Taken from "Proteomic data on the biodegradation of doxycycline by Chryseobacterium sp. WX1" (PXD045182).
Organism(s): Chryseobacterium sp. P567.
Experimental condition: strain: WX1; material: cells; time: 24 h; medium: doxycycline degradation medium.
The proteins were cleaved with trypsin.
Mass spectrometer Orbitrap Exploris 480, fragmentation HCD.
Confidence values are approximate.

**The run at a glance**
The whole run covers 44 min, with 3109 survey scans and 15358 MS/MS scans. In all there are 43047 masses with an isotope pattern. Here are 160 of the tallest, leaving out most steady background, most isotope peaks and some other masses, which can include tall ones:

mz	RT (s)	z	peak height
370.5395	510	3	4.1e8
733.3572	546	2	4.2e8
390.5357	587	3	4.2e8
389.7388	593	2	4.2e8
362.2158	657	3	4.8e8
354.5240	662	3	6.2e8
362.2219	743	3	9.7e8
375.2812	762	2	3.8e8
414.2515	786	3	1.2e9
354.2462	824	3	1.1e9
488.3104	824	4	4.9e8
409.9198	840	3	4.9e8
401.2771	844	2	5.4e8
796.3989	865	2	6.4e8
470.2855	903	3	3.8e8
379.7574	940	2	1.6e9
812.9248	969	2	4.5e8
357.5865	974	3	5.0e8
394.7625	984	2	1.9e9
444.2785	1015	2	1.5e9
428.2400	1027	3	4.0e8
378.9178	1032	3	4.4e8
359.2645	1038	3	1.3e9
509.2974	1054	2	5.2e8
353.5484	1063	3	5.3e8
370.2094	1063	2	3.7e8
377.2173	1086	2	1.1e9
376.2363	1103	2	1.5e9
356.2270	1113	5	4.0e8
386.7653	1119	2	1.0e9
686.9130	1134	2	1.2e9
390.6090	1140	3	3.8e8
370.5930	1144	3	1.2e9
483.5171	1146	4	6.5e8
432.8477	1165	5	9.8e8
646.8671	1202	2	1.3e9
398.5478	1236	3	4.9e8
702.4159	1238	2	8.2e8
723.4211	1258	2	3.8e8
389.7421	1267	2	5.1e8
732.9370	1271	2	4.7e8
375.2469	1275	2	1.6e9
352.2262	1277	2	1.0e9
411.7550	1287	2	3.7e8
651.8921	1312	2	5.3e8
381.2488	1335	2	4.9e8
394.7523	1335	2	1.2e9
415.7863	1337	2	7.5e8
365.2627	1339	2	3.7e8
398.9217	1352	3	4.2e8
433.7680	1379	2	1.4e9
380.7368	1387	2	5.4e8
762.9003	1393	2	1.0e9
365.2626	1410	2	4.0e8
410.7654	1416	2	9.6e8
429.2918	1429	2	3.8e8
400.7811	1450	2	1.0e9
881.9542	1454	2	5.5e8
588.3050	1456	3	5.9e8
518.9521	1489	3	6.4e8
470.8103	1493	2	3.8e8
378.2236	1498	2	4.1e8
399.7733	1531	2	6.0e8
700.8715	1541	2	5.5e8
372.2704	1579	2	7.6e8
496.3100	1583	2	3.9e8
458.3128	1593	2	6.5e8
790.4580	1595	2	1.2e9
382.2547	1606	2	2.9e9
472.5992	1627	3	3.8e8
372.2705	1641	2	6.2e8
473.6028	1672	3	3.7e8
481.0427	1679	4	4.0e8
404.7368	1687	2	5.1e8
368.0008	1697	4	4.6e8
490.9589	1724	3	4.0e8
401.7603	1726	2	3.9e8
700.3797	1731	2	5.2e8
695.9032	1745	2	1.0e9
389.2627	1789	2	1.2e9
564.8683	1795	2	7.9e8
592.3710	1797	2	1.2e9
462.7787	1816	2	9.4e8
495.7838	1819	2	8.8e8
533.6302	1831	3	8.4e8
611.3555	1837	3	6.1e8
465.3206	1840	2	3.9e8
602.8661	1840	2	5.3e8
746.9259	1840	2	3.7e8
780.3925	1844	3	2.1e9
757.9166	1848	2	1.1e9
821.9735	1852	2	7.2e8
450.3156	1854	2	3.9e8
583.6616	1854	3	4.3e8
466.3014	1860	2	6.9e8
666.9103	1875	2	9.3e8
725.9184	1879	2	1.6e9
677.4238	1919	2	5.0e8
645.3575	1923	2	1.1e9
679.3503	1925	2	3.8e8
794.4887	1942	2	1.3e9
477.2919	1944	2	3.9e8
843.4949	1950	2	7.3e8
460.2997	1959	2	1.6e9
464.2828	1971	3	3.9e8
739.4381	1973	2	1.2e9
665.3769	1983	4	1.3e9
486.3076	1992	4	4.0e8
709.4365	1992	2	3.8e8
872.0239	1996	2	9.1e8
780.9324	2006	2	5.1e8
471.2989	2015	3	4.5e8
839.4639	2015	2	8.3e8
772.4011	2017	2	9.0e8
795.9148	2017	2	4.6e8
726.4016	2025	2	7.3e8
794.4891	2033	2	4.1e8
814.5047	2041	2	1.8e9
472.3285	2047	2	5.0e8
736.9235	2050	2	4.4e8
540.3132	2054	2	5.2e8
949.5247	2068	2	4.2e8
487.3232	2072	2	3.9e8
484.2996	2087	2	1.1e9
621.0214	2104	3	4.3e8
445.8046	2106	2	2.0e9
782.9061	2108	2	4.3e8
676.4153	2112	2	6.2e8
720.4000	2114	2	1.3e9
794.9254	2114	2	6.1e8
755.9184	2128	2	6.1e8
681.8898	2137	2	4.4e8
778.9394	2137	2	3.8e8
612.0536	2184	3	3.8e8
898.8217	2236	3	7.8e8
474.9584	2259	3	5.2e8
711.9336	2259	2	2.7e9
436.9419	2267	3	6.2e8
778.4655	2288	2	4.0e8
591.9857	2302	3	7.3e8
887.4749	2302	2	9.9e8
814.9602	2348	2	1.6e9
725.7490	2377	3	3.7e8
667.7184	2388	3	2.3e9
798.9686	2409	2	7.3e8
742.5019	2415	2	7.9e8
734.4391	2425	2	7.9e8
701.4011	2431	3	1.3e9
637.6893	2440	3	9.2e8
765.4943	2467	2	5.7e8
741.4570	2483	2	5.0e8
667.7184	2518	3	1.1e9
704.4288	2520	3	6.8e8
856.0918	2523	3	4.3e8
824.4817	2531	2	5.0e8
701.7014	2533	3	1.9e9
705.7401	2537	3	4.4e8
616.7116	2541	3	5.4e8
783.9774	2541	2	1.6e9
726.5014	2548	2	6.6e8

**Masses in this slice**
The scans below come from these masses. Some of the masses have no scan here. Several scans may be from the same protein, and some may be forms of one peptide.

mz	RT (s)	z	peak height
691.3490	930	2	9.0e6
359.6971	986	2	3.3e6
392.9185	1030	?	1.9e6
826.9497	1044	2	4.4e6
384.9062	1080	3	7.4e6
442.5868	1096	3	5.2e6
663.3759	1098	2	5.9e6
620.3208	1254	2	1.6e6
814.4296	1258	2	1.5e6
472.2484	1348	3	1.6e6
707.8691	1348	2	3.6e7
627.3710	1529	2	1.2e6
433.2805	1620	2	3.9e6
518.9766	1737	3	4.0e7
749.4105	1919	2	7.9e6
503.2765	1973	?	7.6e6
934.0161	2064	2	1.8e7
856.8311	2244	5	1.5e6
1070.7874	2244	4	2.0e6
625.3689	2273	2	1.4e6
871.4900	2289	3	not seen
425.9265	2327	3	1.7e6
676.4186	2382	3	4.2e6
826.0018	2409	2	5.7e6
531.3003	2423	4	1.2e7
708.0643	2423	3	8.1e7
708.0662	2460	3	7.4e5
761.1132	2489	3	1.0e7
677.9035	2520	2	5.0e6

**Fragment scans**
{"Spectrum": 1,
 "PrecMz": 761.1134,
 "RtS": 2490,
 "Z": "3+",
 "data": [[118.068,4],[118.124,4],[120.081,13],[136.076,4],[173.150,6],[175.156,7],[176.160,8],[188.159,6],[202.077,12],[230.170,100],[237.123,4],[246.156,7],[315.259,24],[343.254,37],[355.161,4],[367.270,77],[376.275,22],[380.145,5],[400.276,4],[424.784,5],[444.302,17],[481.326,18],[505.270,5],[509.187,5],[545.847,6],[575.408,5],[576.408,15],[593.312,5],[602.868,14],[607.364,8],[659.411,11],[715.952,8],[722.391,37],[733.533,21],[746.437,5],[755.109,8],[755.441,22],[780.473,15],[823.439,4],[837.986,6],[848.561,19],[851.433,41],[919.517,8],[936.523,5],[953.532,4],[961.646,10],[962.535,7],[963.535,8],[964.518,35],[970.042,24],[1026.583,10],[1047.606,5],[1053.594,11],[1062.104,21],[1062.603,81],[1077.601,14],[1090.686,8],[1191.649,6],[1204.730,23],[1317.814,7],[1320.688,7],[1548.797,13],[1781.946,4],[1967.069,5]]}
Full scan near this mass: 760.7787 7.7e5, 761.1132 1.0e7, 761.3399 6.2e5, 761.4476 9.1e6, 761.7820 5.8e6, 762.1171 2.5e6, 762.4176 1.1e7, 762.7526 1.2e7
Ion assignments:
376.275: y1
733.533: y2
367.270: y2^2
848.561: y3
424.784: y3^2
961.646: y4
481.326: y4^2
1090.686: y5
545.847: y5^2
1204.730: y6
602.868: y6^2
1317.814: y7
659.411: y7^2
715.952: y8^2
780.473: y9^2
837.986: y10^2
919.517: y11^2
970.042: y12^2
343.254: b1
444.302: b2
607.364: b3
722.391: b4
851.433: b5
964.518: b6
1077.601: b7
1191.649: b8
1320.688: b9
1548.797: b11
953.532: b12^2
315.259: a1
823.439: a5
936.523: a6
755.109: precursor-H2O^3
755.441: precursor-NH3^3
380.145: internal-TYD
509.187: internal-TYDE
136.076: imm. Y
230.170: intact tag
Top hit: (+229.16)-ITYDELINEIDK(+229.16)K(+229.16)
Estimated probability: 0.99

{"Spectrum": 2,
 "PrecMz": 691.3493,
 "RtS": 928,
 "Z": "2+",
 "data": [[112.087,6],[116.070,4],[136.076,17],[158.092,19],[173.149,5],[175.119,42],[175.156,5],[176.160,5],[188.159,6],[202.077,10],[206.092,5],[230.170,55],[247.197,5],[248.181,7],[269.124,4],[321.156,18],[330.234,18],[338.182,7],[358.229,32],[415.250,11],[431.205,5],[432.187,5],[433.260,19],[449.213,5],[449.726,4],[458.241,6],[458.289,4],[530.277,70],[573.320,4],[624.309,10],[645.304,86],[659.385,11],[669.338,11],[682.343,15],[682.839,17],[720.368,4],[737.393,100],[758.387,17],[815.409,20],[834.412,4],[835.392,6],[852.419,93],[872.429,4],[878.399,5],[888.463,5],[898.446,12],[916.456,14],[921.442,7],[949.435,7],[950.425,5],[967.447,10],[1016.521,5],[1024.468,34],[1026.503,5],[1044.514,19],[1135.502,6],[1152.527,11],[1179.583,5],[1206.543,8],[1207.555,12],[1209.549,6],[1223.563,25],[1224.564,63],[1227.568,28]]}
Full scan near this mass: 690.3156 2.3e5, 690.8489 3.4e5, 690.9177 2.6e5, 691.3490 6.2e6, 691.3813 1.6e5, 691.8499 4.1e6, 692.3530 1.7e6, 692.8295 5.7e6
Ion assignments:
175.119: y1
338.182: y2
624.309: y5
737.393: y6
852.419: y7
967.447: y8
1024.468: y9
358.229: b1
415.250: b2
530.277: b3
645.304: b4
758.387: b5
815.409: b6
916.456: b7
1044.514: b8
158.092: y1-NH3
321.156: y2-NH3
449.213: y3-NH3
720.368: y6-NH3
834.412: y7-H2O
835.392: y7-NH3
949.435: y8-H2O
950.425: y8-NH3
898.446: b7-H2O
1026.503: b8-H2O
330.234: a1
888.463: a7
1016.521: a8
682.343: precursor-H2O^2
682.839: precursor-NH3^2
112.087: imm. R-NH3
136.076: imm. Y
230.170: intact tag
Top hit: (+229.16)-QGN(+0.98)DIGTQYR
Estimated probability: 0.99

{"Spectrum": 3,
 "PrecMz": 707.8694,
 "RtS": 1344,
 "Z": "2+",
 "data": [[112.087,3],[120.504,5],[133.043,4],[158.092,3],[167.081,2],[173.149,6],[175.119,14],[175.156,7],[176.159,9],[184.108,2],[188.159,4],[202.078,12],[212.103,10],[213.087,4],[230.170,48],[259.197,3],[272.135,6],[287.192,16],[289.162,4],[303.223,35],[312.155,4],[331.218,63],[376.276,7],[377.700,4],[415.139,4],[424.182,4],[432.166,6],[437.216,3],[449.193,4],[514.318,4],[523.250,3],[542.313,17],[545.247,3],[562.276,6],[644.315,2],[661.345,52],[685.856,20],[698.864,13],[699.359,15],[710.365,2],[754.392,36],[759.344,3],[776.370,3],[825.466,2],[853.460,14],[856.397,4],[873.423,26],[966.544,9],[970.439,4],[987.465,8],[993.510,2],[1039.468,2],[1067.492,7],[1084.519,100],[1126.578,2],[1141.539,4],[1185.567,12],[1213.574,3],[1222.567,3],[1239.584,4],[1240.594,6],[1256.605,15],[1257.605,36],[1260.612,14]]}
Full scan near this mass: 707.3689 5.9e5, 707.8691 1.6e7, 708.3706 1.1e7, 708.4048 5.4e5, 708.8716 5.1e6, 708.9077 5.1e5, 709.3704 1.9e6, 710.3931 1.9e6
Ion assignments:
175.119: y1
289.162: y2
449.193: y3
562.276: y4
661.345: y5
776.370: y6
873.423: y7
437.216: y7^2
987.465: y8
1084.519: y9
331.218: b1
542.313: b3
754.392: b5
853.460: b6
966.544: b7
1126.578: b8
158.092: y1-NH3
272.135: y2-NH3
432.166: y3-NH3
545.247: y4-NH3
644.315: y5-NH3
759.344: y6-NH3
856.397: y7-NH3
970.439: y8-NH3
1067.492: y9-NH3
303.223: a1
514.318: a3
825.466: a6
698.864: precursor-H2O^2
699.359: precursor-NH3^2
184.108: internal-PN-CO
212.103: internal-PN
213.087: internal-PD
312.155: internal-PDV
424.182: internal-PNPD
523.250: internal-PNPDV
112.087: imm. R-NH3
133.043: imm. C(cam)
230.170: intact tag
Top hit: (+229.16)-TPNPDVLC(+57.02)NR
Estimated probability: 0.99

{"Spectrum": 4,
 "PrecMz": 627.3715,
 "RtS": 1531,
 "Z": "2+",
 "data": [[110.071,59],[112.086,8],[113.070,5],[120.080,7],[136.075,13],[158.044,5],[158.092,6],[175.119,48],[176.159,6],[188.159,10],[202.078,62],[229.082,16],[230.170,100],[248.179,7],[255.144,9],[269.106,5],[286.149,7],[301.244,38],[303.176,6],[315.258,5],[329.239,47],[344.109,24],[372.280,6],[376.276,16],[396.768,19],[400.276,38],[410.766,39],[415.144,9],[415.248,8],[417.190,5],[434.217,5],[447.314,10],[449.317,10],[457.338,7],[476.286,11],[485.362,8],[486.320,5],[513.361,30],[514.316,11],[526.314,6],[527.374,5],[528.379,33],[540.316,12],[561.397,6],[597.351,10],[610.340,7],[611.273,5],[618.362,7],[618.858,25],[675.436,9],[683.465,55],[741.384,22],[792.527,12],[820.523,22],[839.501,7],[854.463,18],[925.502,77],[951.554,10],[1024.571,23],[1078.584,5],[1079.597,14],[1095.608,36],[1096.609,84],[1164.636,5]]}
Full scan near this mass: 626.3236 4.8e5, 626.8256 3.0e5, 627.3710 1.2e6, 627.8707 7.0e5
Ion assignments:
175.119: y1
303.176: y2
434.217: y3
741.384: y6
854.463: y7
925.502: y8
329.239: b1
400.276: b2
513.361: b3
683.465: b5
820.523: b6
410.766: b6^2
476.286: b7^2
540.316: b8^2
158.092: y1-NH3
286.149: y2-NH3
417.190: y3-NH3
611.273: y5-NH3
301.244: a1
372.280: a2
485.362: a3
792.527: a6
618.362: precursor-H2O^2
618.858: precursor-NH3^2
269.106: internal-HM
110.071: imm. H
112.086: imm. R-NH3
230.170: intact tag
Top hit: (+229.16)-VAILGHMQR
Estimated probability: 0.95

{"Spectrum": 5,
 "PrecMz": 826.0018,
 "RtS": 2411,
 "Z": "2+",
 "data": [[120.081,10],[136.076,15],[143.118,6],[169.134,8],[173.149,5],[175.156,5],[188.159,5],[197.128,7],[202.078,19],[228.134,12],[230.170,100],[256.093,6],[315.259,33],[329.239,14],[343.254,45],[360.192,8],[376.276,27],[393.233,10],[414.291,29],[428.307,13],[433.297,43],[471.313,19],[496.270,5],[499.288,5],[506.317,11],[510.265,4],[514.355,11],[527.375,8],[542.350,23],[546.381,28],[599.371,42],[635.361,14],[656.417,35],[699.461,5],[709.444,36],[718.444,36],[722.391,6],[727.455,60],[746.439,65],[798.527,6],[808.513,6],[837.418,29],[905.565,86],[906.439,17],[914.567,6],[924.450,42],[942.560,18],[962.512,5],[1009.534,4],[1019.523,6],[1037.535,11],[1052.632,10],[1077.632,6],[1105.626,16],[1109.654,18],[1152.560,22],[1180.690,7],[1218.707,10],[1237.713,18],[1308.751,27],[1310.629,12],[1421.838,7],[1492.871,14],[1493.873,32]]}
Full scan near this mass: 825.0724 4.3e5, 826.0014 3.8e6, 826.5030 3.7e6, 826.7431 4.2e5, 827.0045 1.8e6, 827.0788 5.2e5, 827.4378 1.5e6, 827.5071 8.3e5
Ion assignments:
376.276: y1
433.297: y2
546.381: y3
709.444: y4
808.513: y5
905.565: y6
1052.632: y7
1109.654: y8
1180.690: y9
1237.713: y10
1308.751: y11
343.254: b1
414.291: b2
471.313: b3
542.350: b4
599.371: b5
746.439: b6
942.560: b8
1105.626: b9
1218.707: b10
315.259: a1
514.355: a4
718.444: a6
914.567: a8
1077.632: a9
169.134: internal-PV-CO
197.128: internal-PV
360.192: internal-PVY
120.081: imm. F
136.076: imm. Y
230.170: intact tag
Top hit: (+229.16)-IAGAGFPVYLGK(+229.16)
Estimated probability: 0.99

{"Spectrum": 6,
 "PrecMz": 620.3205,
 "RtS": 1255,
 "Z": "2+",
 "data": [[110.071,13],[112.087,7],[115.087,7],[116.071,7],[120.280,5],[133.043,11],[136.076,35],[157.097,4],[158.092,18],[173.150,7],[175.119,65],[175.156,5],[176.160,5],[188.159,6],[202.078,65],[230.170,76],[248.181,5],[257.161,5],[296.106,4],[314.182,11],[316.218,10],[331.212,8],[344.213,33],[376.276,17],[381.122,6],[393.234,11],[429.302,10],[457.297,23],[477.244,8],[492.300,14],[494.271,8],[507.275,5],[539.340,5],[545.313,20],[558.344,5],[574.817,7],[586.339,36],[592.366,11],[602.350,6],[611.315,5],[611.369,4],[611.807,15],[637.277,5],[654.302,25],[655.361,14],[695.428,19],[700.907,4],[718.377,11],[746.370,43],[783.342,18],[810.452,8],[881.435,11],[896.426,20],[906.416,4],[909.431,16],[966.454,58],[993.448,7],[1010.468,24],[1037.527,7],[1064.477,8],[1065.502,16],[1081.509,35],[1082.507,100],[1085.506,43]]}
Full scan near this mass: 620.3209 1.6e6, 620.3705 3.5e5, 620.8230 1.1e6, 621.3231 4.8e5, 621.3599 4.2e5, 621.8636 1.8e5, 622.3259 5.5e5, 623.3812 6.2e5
Ion assignments:
175.119: y1
331.212: y3
494.271: y4
654.302: y5
783.342: y6
896.426: y7
344.213: b1
457.297: b2
586.339: b3
746.370: b4
909.431: b5
966.454: b6
158.092: y1-NH3
257.161: y2-NH3
314.182: y3-NH3
477.244: y4-NH3
637.277: y5-NH3
316.218: a1
429.302: a2
558.344: a3
718.377: a4
881.435: a5
611.315: precursor-H2O^2
611.807: precursor-NH3^2
157.097: internal-GV
381.122: internal-C(+57.02)YG
112.087: imm. R-NH3
133.043: imm. C(cam)
136.076: imm. Y
230.170: intact tag
Top hit: (+229.16)-NIEC(+57.02)YGVR
Estimated probability: 0.99

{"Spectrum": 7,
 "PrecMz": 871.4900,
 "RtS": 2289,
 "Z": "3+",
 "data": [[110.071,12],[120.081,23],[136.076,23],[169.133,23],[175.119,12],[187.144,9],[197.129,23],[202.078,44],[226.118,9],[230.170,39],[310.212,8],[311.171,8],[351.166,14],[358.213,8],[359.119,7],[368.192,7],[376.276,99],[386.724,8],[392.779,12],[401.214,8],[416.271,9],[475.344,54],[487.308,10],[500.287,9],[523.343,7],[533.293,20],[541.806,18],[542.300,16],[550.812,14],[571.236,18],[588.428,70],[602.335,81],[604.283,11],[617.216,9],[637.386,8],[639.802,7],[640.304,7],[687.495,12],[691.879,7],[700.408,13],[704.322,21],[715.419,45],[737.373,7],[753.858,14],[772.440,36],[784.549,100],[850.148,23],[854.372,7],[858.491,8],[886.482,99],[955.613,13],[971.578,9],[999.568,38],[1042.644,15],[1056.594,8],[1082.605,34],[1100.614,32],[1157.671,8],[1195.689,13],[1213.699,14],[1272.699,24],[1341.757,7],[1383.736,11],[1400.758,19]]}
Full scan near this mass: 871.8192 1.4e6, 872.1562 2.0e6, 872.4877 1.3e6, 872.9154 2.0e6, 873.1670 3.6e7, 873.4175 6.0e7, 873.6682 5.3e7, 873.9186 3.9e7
Ion assignments:
376.276: y1
475.344: y2
588.428: y3
687.495: y4
784.549: y5
392.779: y5^2
955.613: y7
1042.644: y8
1157.671: y9
416.271: b2
487.308: b3
602.335: b4
715.419: b5
772.440: b6
886.482: b7
999.568: b8
1100.614: b9
1213.699: b10
1341.757: b11
691.879: y11-NH3^2
1082.605: b9-H2O
1195.689: b10-H2O
858.491: a7
971.578: a8
169.133: internal-PV-CO
197.129: internal-PV
310.212: internal-PVL
311.171: internal-NPV
368.192: internal-GNPV
230.170: intact tag
Top hit: (+229.16)-SVADIGNITIQNDSGNPVLVK(+229.16)
Estimated probability: 0.99

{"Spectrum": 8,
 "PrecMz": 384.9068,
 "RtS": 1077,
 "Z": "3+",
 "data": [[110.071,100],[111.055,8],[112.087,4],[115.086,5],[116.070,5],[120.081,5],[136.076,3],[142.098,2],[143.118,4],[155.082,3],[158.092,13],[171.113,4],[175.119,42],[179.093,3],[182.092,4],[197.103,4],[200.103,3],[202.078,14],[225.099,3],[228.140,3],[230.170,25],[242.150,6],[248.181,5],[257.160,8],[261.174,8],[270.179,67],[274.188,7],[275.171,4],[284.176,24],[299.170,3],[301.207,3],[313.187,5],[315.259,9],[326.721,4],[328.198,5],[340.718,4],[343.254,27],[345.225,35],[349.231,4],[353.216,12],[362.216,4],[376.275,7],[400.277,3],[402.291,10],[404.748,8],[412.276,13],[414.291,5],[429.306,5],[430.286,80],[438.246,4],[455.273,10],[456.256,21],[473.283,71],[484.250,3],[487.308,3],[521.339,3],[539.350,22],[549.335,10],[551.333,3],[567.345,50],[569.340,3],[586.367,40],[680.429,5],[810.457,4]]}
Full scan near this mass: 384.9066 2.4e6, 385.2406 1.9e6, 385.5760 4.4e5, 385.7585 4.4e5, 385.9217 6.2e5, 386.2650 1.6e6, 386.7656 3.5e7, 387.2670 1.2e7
Ion assignments:
175.119: y1
274.188: y2
345.225: y3
473.283: y4
586.367: y5
362.216: y6^2
810.457: y7
343.254: b1
430.286: b2
567.345: b3
284.176: b3^2
680.429: b4
340.718: b4^2
404.748: b5^2
158.092: y1-NH3
257.160: y2-NH3
328.198: y3-NH3
455.273: y4-H2O
456.256: y4-NH3
569.340: y5-NH3
412.276: b2-H2O
549.335: b3-H2O
275.171: b3-H2O^2
315.259: a1
402.291: a2
539.350: a3
143.118: internal-AV-CO
171.113: internal-AV
197.103: internal-SH-CO
200.103: internal-QA
225.099: internal-SH
242.150: internal-LQ
299.170: internal-QAV
313.187: internal-LQA
110.071: imm. H
112.087: imm. R-NH3
230.170: intact tag
Top hit: (+229.16)-LSHLQAVR
Estimated probability: 0.99

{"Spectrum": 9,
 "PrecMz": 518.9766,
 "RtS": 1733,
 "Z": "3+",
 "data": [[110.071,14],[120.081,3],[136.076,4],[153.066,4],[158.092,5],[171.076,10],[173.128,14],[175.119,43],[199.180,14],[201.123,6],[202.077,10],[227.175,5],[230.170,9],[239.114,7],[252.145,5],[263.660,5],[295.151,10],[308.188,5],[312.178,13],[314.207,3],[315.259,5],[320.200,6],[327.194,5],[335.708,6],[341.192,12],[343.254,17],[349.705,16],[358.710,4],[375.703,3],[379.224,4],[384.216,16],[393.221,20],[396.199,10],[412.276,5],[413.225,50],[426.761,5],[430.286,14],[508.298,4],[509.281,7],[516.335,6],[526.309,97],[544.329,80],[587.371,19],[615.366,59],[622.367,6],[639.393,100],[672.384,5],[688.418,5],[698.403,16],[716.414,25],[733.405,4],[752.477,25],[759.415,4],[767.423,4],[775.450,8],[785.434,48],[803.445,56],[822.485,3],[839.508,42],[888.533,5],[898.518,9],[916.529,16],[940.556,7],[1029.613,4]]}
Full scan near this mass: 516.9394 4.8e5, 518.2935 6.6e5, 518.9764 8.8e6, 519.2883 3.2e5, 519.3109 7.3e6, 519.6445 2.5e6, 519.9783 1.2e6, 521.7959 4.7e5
Ion assignments:
175.119: y1
312.178: y2
413.225: y3
526.309: y4
263.660: y4^2
639.393: y5
320.200: y5^2
752.477: y6
839.508: y7
940.556: y8
343.254: b1
430.286: b2
544.329: b3
615.366: b4
716.414: b5
803.445: b6
916.529: b7
1029.613: b8
158.092: y1-NH3
295.151: y2-NH3
396.199: y3-NH3
508.298: y4-H2O
509.281: y4-NH3
622.367: y5-NH3
822.485: y7-NH3
412.276: b2-H2O
698.403: b5-H2O
785.434: b6-H2O
898.518: b7-H2O
315.259: a1
516.335: a3
587.371: a4
688.418: a5
775.450: a6
888.533: a7
173.128: internal-SI-CO
199.180: internal-II-CO
201.123: internal-SI
227.175: internal-II
239.114: internal-TH
314.207: internal-SII
110.071: imm. H
230.170: intact tag
Top hit: (+229.16)-ISNATSIIITHR
Estimated probability: 0.99

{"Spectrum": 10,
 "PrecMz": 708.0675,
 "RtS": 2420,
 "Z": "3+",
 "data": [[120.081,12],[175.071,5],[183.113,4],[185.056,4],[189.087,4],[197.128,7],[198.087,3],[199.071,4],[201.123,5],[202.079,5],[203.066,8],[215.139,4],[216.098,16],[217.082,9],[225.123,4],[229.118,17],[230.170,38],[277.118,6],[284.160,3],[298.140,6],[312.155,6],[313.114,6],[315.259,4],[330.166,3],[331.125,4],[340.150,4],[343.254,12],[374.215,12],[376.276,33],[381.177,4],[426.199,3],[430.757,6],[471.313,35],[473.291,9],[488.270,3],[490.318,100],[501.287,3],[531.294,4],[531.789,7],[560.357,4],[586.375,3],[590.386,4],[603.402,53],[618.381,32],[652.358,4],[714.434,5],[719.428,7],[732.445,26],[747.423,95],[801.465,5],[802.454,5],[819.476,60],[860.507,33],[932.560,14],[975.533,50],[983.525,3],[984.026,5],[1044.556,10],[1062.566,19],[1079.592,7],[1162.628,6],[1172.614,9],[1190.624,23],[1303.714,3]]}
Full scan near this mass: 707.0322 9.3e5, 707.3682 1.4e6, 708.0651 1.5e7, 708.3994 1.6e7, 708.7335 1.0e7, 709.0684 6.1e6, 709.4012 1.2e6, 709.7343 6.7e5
Ion assignments:
376.276: y1
490.318: y2
603.402: y3
732.445: y4
819.476: y5
932.560: y6
343.254: b1
471.313: b2
618.381: b3
747.423: b4
860.507: b5
975.533: b6
1062.566: b7
1190.624: b8
1303.714: b9
473.291: y2-NH3
586.375: y3-NH3
714.434: y4-H2O
801.465: y5-H2O
802.454: y5-NH3
1044.556: b7-H2O
1172.614: b8-H2O
315.259: a1
590.386: a3
719.428: a4
1162.628: a8
175.071: internal-DS-CO
183.113: internal-LS-H2O
185.056: internal-DS-H2O
189.087: internal-SE-CO
198.087: internal-SQ-H2O
199.071: internal-SE-H2O
201.123: internal-LS
203.066: internal-DS
216.098: internal-SQ
217.082: internal-SE
229.118: internal-LD
277.118: internal-FE
312.155: internal-LSE-H2O
313.114: internal-DSQ-H2O
330.166: internal-LSE
331.125: internal-DSQ
120.081: imm. F
230.170: intact tag
Top hit: (+229.16)-IQFELDSQLSEINK(+229.16)
Estimated probability: 0.99

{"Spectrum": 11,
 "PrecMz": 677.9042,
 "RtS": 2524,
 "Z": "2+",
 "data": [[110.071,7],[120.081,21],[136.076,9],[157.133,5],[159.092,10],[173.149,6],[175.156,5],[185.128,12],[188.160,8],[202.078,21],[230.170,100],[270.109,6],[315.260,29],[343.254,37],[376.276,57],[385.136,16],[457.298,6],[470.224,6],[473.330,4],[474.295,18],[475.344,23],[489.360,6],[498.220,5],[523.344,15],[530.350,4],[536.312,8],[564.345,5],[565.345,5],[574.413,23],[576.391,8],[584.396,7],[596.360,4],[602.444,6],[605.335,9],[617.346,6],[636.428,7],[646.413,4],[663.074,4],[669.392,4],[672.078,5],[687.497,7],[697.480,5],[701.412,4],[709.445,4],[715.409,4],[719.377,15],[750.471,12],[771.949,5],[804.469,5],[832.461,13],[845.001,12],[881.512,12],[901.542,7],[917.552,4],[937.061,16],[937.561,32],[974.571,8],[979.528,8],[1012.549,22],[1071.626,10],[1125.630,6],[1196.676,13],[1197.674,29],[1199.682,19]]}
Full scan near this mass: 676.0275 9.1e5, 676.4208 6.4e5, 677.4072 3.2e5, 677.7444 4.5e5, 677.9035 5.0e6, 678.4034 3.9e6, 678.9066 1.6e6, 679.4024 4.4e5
Ion assignments:
376.276: y1
523.344: y2
636.428: y3
750.471: y4
881.512: y5
1012.549: y6
343.254: b1
474.295: b2
605.335: b3
719.377: b4
832.461: b5
979.528: b6
315.260: a1
804.469: a5
669.392: precursor-NH3^2
120.081: imm. F
230.170: intact tag
Top hit: (+229.16)-IMMNLFK(+229.16)
Estimated probability: 0.60
Also possible: (+229.16)-LMMNLFK(+229.16) (0.30)
Mass alone cannot separate the I and L versions.

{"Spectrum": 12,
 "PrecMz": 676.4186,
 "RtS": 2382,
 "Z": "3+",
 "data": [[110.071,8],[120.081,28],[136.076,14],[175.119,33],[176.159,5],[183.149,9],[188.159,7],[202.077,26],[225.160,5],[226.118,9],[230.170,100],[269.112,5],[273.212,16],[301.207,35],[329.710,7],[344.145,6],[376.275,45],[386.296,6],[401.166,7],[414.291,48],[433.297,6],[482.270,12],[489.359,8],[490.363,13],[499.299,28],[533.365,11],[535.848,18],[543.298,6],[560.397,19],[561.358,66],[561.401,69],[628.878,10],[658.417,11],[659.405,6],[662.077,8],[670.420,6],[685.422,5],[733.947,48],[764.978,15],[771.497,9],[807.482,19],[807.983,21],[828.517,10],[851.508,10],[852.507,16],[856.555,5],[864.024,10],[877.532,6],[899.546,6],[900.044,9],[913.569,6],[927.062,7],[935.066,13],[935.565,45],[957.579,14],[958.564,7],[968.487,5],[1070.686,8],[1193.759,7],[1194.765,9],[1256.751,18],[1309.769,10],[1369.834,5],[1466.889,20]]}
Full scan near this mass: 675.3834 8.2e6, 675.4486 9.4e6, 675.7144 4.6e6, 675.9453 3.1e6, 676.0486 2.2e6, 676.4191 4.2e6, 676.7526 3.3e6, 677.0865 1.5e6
Ion assignments:
175.119: y1
499.299: y4
856.555: y5
1070.686: y7
535.848: y7^2
1256.751: y9
628.878: y9^2
1369.834: y10
685.422: y10^2
1466.889: y11
733.947: y11^2
807.482: y12^2
864.024: y13^2
301.207: b1
414.291: b2
561.358: b3
658.417: b4
771.497: b5
828.517: b6
764.978: b10^2
877.532: b12^2
927.062: b13^2
482.270: y4-NH3
273.212: a1
386.296: a2
533.365: a3
670.420: precursor-H2O^3
226.118: internal-PQ
120.081: imm. F
230.170: intact tag
807.983: y12^2+i
Top hit: (+229.16)-ALFPIGELTK(+229.16)PQVR
Estimated probability: 0.99

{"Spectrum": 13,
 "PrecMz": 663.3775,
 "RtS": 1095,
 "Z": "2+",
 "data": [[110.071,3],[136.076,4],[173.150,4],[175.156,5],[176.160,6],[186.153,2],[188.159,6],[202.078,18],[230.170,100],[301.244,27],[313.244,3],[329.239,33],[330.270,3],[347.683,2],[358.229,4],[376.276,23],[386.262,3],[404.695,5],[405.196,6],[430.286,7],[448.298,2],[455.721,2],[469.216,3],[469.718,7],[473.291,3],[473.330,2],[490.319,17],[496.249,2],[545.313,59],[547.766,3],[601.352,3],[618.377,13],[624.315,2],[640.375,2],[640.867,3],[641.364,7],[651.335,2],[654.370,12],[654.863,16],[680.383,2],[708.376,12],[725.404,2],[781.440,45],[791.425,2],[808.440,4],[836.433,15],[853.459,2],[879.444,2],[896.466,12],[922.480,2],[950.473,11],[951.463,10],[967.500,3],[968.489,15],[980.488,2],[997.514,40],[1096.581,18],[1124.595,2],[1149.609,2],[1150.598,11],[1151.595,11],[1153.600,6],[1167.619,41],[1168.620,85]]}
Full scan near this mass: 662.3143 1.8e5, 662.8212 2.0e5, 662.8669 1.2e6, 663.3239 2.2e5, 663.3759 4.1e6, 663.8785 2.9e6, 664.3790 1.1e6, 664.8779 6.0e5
Ion assignments:
376.276: y1
490.319: y2
618.377: y3
781.440: y4
896.466: y5
997.514: y6
329.239: b1
430.286: b2
545.313: b3
708.376: b4
836.433: b5
950.473: b6
473.291: y2-NH3
601.352: y3-NH3
879.444: y5-NH3
980.488: y6-NH3
301.244: a1
680.383: a4
808.440: a5
922.480: a6
654.370: precursor-H2O^2
654.863: precursor-NH3^2
136.076: imm. Y
230.170: intact tag
Top hit: (+229.16)-VTDYQNK(+229.16)
Estimated probability: 0.99

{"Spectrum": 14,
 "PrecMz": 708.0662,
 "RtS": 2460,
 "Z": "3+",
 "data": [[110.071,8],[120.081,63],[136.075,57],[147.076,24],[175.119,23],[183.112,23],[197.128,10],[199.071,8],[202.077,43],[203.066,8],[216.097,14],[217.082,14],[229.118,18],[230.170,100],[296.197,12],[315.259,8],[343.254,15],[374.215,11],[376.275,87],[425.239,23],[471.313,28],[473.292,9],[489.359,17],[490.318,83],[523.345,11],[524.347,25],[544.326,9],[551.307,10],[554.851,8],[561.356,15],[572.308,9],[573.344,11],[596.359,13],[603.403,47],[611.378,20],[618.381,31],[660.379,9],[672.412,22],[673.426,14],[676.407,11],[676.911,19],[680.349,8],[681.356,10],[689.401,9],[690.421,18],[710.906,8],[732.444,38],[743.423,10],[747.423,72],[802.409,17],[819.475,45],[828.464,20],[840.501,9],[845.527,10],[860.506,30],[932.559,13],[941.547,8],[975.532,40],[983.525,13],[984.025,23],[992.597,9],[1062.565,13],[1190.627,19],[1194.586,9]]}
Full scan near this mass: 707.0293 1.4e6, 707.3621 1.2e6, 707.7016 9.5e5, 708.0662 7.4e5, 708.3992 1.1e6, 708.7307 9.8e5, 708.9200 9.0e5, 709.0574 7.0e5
The same precursor as scan 10. The peaks in common include that scan's b7, b8, y1, y2, y3, y4, y5 and y6.
Ion assignments:
376.275: y1
490.318: y2
603.403: y3
732.444: y4
819.475: y5
932.559: y6
343.254: b1
471.313: b2
618.381: b3
747.423: b4
860.506: b5
975.532: b6
1062.565: b7
1190.627: b8
473.292: y2-NH3
315.259: a1
199.071: internal-SE-H2O
203.066: internal-DS
216.097: internal-SQ
217.082: internal-SE
229.118: internal-LD
120.081: imm. F
230.170: intact tag
Top hit: (+229.16)-IQFELDSQLSEINK(+229.16)
Estimated probability: 0.99

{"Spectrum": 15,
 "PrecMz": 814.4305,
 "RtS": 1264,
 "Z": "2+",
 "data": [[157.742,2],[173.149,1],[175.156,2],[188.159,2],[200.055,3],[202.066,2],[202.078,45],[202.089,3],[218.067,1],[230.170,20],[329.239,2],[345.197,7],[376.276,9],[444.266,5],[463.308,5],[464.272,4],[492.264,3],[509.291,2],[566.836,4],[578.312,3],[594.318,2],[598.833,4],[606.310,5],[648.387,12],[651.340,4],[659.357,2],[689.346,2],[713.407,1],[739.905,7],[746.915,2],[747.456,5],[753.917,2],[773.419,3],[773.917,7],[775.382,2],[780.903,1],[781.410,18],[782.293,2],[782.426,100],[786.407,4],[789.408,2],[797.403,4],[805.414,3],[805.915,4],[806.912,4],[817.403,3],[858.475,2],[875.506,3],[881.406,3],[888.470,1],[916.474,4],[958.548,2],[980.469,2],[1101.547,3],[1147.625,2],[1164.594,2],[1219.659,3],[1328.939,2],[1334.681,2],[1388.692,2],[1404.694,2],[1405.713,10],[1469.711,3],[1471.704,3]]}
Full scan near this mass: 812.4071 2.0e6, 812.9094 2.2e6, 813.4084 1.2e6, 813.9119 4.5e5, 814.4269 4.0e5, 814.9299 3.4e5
Ion assignments:
376.276: y1
463.308: y2
648.387: y4
747.456: y5
875.506: y6
345.197: b1
492.264: b2
606.310: b3
881.406: b5
980.469: b6
958.548: y7-CH4SO
1219.659: y9-CH4SO
689.346: b4-CH4SO
817.403: b5-CH4SO
916.474: b6-CH4SO
1101.547: b8-CH4SO
464.272: a2
578.312: a3
782.426: precursor-CH4SO^2
805.915: precursor-NH3^2
230.170: intact tag
Top hit: (+229.16)-DFNM(+15.99)QVGQSK(+229.16)
Estimated probability: 0.99

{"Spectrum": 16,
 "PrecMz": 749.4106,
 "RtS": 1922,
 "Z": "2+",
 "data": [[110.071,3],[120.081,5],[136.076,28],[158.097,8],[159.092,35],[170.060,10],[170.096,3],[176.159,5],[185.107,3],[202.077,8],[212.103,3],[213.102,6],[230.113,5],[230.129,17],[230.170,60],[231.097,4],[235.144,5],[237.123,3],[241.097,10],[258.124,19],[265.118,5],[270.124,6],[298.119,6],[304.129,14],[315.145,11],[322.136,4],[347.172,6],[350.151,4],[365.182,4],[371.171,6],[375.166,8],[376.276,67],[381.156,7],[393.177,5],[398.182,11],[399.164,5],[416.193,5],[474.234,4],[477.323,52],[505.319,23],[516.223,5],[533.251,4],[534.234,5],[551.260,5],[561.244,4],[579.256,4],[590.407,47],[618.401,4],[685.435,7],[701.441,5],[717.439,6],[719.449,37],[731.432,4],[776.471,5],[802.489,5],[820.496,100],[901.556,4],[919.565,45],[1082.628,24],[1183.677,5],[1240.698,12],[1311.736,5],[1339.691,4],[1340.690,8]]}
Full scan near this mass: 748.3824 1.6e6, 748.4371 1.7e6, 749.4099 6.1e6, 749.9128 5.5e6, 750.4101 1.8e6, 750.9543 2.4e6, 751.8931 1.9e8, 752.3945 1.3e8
Ion assignments:
376.276: y1
477.323: y2
590.407: y3
719.449: y4
820.496: y5
919.565: y6
1082.628: y7
1183.677: y8
1240.698: y9
1311.736: y10
258.124: b2
315.145: b3
416.193: b4
579.256: b5
701.441: y4-H2O
802.489: y5-H2O
901.556: y6-H2O
398.182: b4-H2O
561.244: b5-H2O
230.129: a2
551.260: a5
212.103: internal-AGT-H2O
230.113: internal-AGT
231.097: internal-TE
237.123: internal-TY-CO
265.118: internal-TY
393.177: internal-AGTY
136.076: imm. Y
159.092: imm. W
230.170: intact tag
Top hit: WAGTYVTELTK(+229.16)
Estimated probability: 0.99

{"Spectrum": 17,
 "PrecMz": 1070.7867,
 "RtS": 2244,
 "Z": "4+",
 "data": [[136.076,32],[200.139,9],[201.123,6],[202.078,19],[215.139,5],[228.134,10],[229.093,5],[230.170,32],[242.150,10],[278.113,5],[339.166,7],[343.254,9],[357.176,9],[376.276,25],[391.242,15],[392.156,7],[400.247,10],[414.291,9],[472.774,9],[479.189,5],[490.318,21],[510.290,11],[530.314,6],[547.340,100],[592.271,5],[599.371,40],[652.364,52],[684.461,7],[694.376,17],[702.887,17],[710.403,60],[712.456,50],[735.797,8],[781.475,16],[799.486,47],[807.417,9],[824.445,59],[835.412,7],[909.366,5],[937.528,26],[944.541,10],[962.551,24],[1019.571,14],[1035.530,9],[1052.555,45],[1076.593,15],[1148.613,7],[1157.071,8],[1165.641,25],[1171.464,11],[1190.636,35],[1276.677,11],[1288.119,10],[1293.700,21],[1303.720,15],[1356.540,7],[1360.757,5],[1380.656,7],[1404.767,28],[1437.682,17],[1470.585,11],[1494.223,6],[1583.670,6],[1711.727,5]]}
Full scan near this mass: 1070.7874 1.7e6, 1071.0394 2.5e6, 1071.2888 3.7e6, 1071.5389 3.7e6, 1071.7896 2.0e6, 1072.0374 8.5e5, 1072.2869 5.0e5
Ion assignments:
376.276: y1
490.318: y2
547.340: y3
710.403: y4
824.445: y5
937.528: y6
1052.555: y7
1165.641: y8
1293.700: y9
343.254: b1
414.291: b2
599.371: b4
712.456: b5
799.486: b6
962.551: b7
1019.571: b8
1076.593: b9
1190.636: b10
1303.720: b11
1404.767: b12
1157.071: b21^2
1288.119: b23^2
1380.656: b25^2
1437.682: b26^2
1494.223: b27^2
530.314: y3-NH3
807.417: y5-NH3
1035.530: y7-NH3
1148.613: y8-NH3
1276.677: y9-NH3
781.475: b6-H2O
944.541: b7-H2O
684.461: a5
200.139: internal-NL-CO
201.123: internal-IS
215.139: internal-LT
228.134: internal-NL
229.093: internal-GGN
242.150: internal-QI
278.113: internal-NY
357.176: internal-QLD
392.156: internal-YGGN
136.076: imm. Y
230.170: intact tag
Top hit: (+229.16)-LAGQISYGGNLTPTANDHTGDFDGQNIQLDLNYGNK(+229.16)
Estimated probability: 0.99

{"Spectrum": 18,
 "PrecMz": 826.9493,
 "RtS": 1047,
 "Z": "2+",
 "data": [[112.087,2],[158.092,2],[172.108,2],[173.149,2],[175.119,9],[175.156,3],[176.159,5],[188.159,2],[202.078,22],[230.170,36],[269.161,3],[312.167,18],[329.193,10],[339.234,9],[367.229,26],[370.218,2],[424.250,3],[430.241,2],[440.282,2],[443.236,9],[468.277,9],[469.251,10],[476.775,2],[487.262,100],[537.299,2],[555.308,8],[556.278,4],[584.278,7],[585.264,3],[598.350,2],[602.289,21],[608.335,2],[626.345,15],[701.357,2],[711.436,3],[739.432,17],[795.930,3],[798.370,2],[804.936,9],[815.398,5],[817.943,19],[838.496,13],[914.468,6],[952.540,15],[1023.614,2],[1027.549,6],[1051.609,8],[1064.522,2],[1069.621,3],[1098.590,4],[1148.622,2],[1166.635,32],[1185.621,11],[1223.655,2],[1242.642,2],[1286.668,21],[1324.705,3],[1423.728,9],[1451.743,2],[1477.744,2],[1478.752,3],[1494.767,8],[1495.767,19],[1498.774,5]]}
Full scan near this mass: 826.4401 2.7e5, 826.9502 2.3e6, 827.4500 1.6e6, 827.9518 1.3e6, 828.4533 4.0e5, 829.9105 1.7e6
Ion assignments:
175.119: y1
329.193: y3
430.241: y4
487.262: y5
602.289: y6
701.357: y7
815.398: y8
914.468: y9
1027.549: y10
1098.590: y11
1185.621: y12
1286.668: y13
367.229: b1
468.277: b2
555.308: b3
626.345: b4
739.432: b5
838.496: b6
952.540: b7
476.775: b7^2
1051.609: b8
1166.635: b9
1223.655: b10
1324.705: b11
158.092: y1-NH3
312.167: y3-NH3
469.251: y5-H2O
584.278: y6-H2O
585.264: y6-NH3
798.370: y8-NH3
537.299: b3-H2O
608.335: b4-H2O
1148.622: b9-H2O
339.234: a1
440.282: a2
598.350: a4
711.436: a5
1023.614: a8
817.943: precursor-H2O^2
112.087: imm. R-NH3
230.170: intact tag
Top hit: (+229.16)-HTSALVNVN(+0.98)GTPGR
Estimated probability: 0.99

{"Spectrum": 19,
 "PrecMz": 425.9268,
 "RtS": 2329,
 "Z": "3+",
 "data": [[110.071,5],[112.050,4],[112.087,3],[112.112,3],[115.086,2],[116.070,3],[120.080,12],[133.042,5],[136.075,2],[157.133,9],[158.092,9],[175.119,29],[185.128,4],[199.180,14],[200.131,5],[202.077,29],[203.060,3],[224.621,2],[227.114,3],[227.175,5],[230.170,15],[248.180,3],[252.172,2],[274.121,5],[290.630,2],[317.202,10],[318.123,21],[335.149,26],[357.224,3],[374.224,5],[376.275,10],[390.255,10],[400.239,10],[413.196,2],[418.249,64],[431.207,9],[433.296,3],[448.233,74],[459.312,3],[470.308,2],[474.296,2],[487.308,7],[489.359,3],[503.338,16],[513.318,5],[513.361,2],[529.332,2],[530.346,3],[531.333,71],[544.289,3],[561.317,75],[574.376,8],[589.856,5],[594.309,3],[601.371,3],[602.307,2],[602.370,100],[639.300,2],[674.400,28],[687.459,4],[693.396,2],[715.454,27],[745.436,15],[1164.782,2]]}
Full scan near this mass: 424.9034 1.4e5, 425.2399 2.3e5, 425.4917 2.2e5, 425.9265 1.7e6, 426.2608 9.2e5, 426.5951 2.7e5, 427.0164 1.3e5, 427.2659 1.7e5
Ion assignments:
175.119: y1
335.149: y2
448.233: y3
224.621: y3^2
561.317: y4
674.400: y5
745.436: y6
317.202: b1
418.249: b2
531.333: b3
602.370: b4
715.454: b5
158.092: y1-NH3
318.123: y2-NH3
431.207: y3-NH3
544.289: y4-NH3
400.239: b2-H2O
513.318: b3-H2O
390.255: a2
503.338: a3
574.376: a4
687.459: a5
157.133: internal-IA-CO
185.128: internal-IA
199.180: internal-LL-CO
227.175: internal-LL
274.121: internal-LC(+57.02)
112.087: imm. R-NH3
133.042: imm. C(cam)
230.170: intact tag
Top hit: (+229.16)-STIALLLC(+57.02)R
Estimated probability: 0.99

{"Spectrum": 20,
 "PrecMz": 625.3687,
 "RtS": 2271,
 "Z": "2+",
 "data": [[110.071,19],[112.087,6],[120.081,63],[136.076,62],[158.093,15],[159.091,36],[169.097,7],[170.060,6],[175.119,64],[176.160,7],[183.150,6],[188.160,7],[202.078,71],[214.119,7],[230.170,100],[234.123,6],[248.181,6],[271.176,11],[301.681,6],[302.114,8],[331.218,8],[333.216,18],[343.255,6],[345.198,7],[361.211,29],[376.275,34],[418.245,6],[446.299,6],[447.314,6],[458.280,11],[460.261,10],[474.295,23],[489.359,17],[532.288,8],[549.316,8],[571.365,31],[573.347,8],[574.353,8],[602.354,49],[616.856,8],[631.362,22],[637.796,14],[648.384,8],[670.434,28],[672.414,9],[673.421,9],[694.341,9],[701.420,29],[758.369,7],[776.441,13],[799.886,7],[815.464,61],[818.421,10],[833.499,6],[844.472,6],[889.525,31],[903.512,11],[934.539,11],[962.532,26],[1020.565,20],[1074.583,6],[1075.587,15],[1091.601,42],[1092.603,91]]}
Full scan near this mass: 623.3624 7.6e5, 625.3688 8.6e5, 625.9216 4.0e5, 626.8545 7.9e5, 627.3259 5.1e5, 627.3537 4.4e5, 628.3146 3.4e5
Ion assignments:
175.119: y1
549.316: y4
648.384: y5
776.441: y6
889.525: y7
361.211: b1
474.295: b2
602.354: b3
701.420: b4
815.464: b5
962.532: b6
158.093: y1-NH3
271.176: y2-NH3
418.245: y3-NH3
532.288: y4-NH3
631.362: y5-NH3
333.216: a1
446.299: a2
574.353: a3
934.539: a6
616.856: precursor-NH3^2
112.087: imm. R-NH3
120.081: imm. F
230.170: intact tag
Top hit: (+229.16)-MLQVNFLR
Estimated probability: 0.99

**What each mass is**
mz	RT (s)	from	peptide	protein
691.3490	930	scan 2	(+229.16)-QGN(+0.98)DIGTQYR	msrA
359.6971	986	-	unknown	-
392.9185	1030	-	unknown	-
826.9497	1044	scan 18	(+229.16)-HTSALVNVN(+0.98)GTPGR	TonB-dependent receptor (A0A411DQA8)
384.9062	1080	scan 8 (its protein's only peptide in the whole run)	(+229.16)-LSHLQAVR	histidine kinase (A0A411DNK1) (rests on one peptide)
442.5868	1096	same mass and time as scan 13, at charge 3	(+229.16)-VTDYQNK(+229.16)	ABC transporter ATP-binding protein (A0A411DI47)
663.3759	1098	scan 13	(+229.16)-VTDYQNK(+229.16)	ABC transporter ATP-binding protein (A0A411DI47)
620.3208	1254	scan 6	(+229.16)-NIEC(+57.02)YGVR	pfkA
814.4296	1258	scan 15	(+229.16)-DFNM(+15.99)QVGQSK(+229.16)	TonB-dependent receptor (A0A411DQA8)
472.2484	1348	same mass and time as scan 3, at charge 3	(+229.16)-TPNPDVLC(+57.02)NR	mnmA
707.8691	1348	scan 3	(+229.16)-TPNPDVLC(+57.02)NR	mnmA
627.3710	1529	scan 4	(+229.16)-VAILGHMQR	pfkA
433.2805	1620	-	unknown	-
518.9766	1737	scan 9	(+229.16)-ISNATSIIITHR	ABC transporter ATP-binding protein (A0A411DI47)
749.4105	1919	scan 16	WAGTYVTELTK(+229.16)	msrA
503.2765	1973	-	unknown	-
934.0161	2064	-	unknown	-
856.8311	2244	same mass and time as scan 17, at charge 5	(+229.16)-LAGQISYGGNLTPTANDHTGDFDGQNIQLDLNYGNK(+229.16)	TonB-dependent receptor (A0A411DQA8)
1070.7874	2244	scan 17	(+229.16)-LAGQISYGGNLTPTANDHTGDFDGQNIQLDLNYGNK(+229.16)	TonB-dependent receptor (A0A411DQA8)
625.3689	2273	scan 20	(+229.16)-MLQVNFLR	Serine--tRNA ligase (A0A411DP65)
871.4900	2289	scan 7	(+229.16)-SVADIGNITIQNDSGNPVLVK(+229.16)	Efflux RND transporter permease subunit (A0A411DI43)
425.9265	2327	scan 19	(+229.16)-STIALLLC(+57.02)R	ABC transporter ATP-binding protein (A0A411DI47)
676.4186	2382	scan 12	(+229.16)-ALFPIGELTK(+229.16)PQVR	mnmA
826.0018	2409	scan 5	(+229.16)-IAGAGFPVYLGK(+229.16)	Serine--tRNA ligase (A0A411DP65)
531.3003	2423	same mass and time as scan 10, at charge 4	(+229.16)-IQFELDSQLSEINK(+229.16)	Serine--tRNA ligase (A0A411DP65)
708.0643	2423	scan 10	(+229.16)-IQFELDSQLSEINK(+229.16)	Serine--tRNA ligase (A0A411DP65)
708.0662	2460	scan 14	(+229.16)-IQFELDSQLSEINK(+229.16)	Serine--tRNA ligase (A0A411DP65)
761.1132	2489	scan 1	(+229.16)-ITYDELINEIDK(+229.16)K(+229.16)	Efflux RND transporter permease subunit (A0A411DI43)
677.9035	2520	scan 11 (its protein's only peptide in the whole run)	(+229.16)-IMMNLFK(+229.16) (I or L uncertain)	SMC family ATPase (A0A411DPD4) (rests on one peptide)

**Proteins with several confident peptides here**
- Scans 1 and 7: 2 peptides of Efflux RND transporter permease subunit (EU348_02275, A0A411DI43, Chryseobacterium indologenes). These scans cover residues 238-258 and 636-648 of its 1032 residues.
- Scans 2 and 16: 2 peptides of Peptide methionine sulfoxide reductase MsrA (msrA, A0A411DSG7, Chryseobacterium indologenes). These scans cover residues 90-99 and 126-136 of its 184 residues.
- Scans 3 and 12: 2 peptides of tRNA-specific 2-thiouridylase MnmA (mnmA, A0A411DS23, Chryseobacterium indologenes). These scans cover residues 92-101 and 167-180 of its 395 residues.
- Scans 4 and 6: 2 peptides of ATP-dependent 6-phosphofructokinase (pfkA, A0A1Z3W4I4, Chryseobacterium indologenes). These scans cover residues 36-43 and 253-261 of its 328 residues.
- Scans 5, 10, 14 and 20: 3 peptides of Serine--tRNA ligase (EU348_13285, A0A411DP65, Chryseobacterium indologenes). These scans cover residues 1-8, 42-55 and 161-172 of its 422 residues.
- Scans 9, 13 and 19: 3 peptides of ABC transporter ATP-binding protein (EU348_01970, A0A411DI47, Chryseobacterium indologenes). These scans cover residues 228-234, 377-385 and 520-531 of its 553 residues.
- Scans 15, 17 and 18: 3 peptides of TonB-dependent receptor (EU348_15455, A0A411DQA8, Chryseobacterium indologenes). These scans cover residues 127-140, 189-224 and 350-359 of its 922 residues.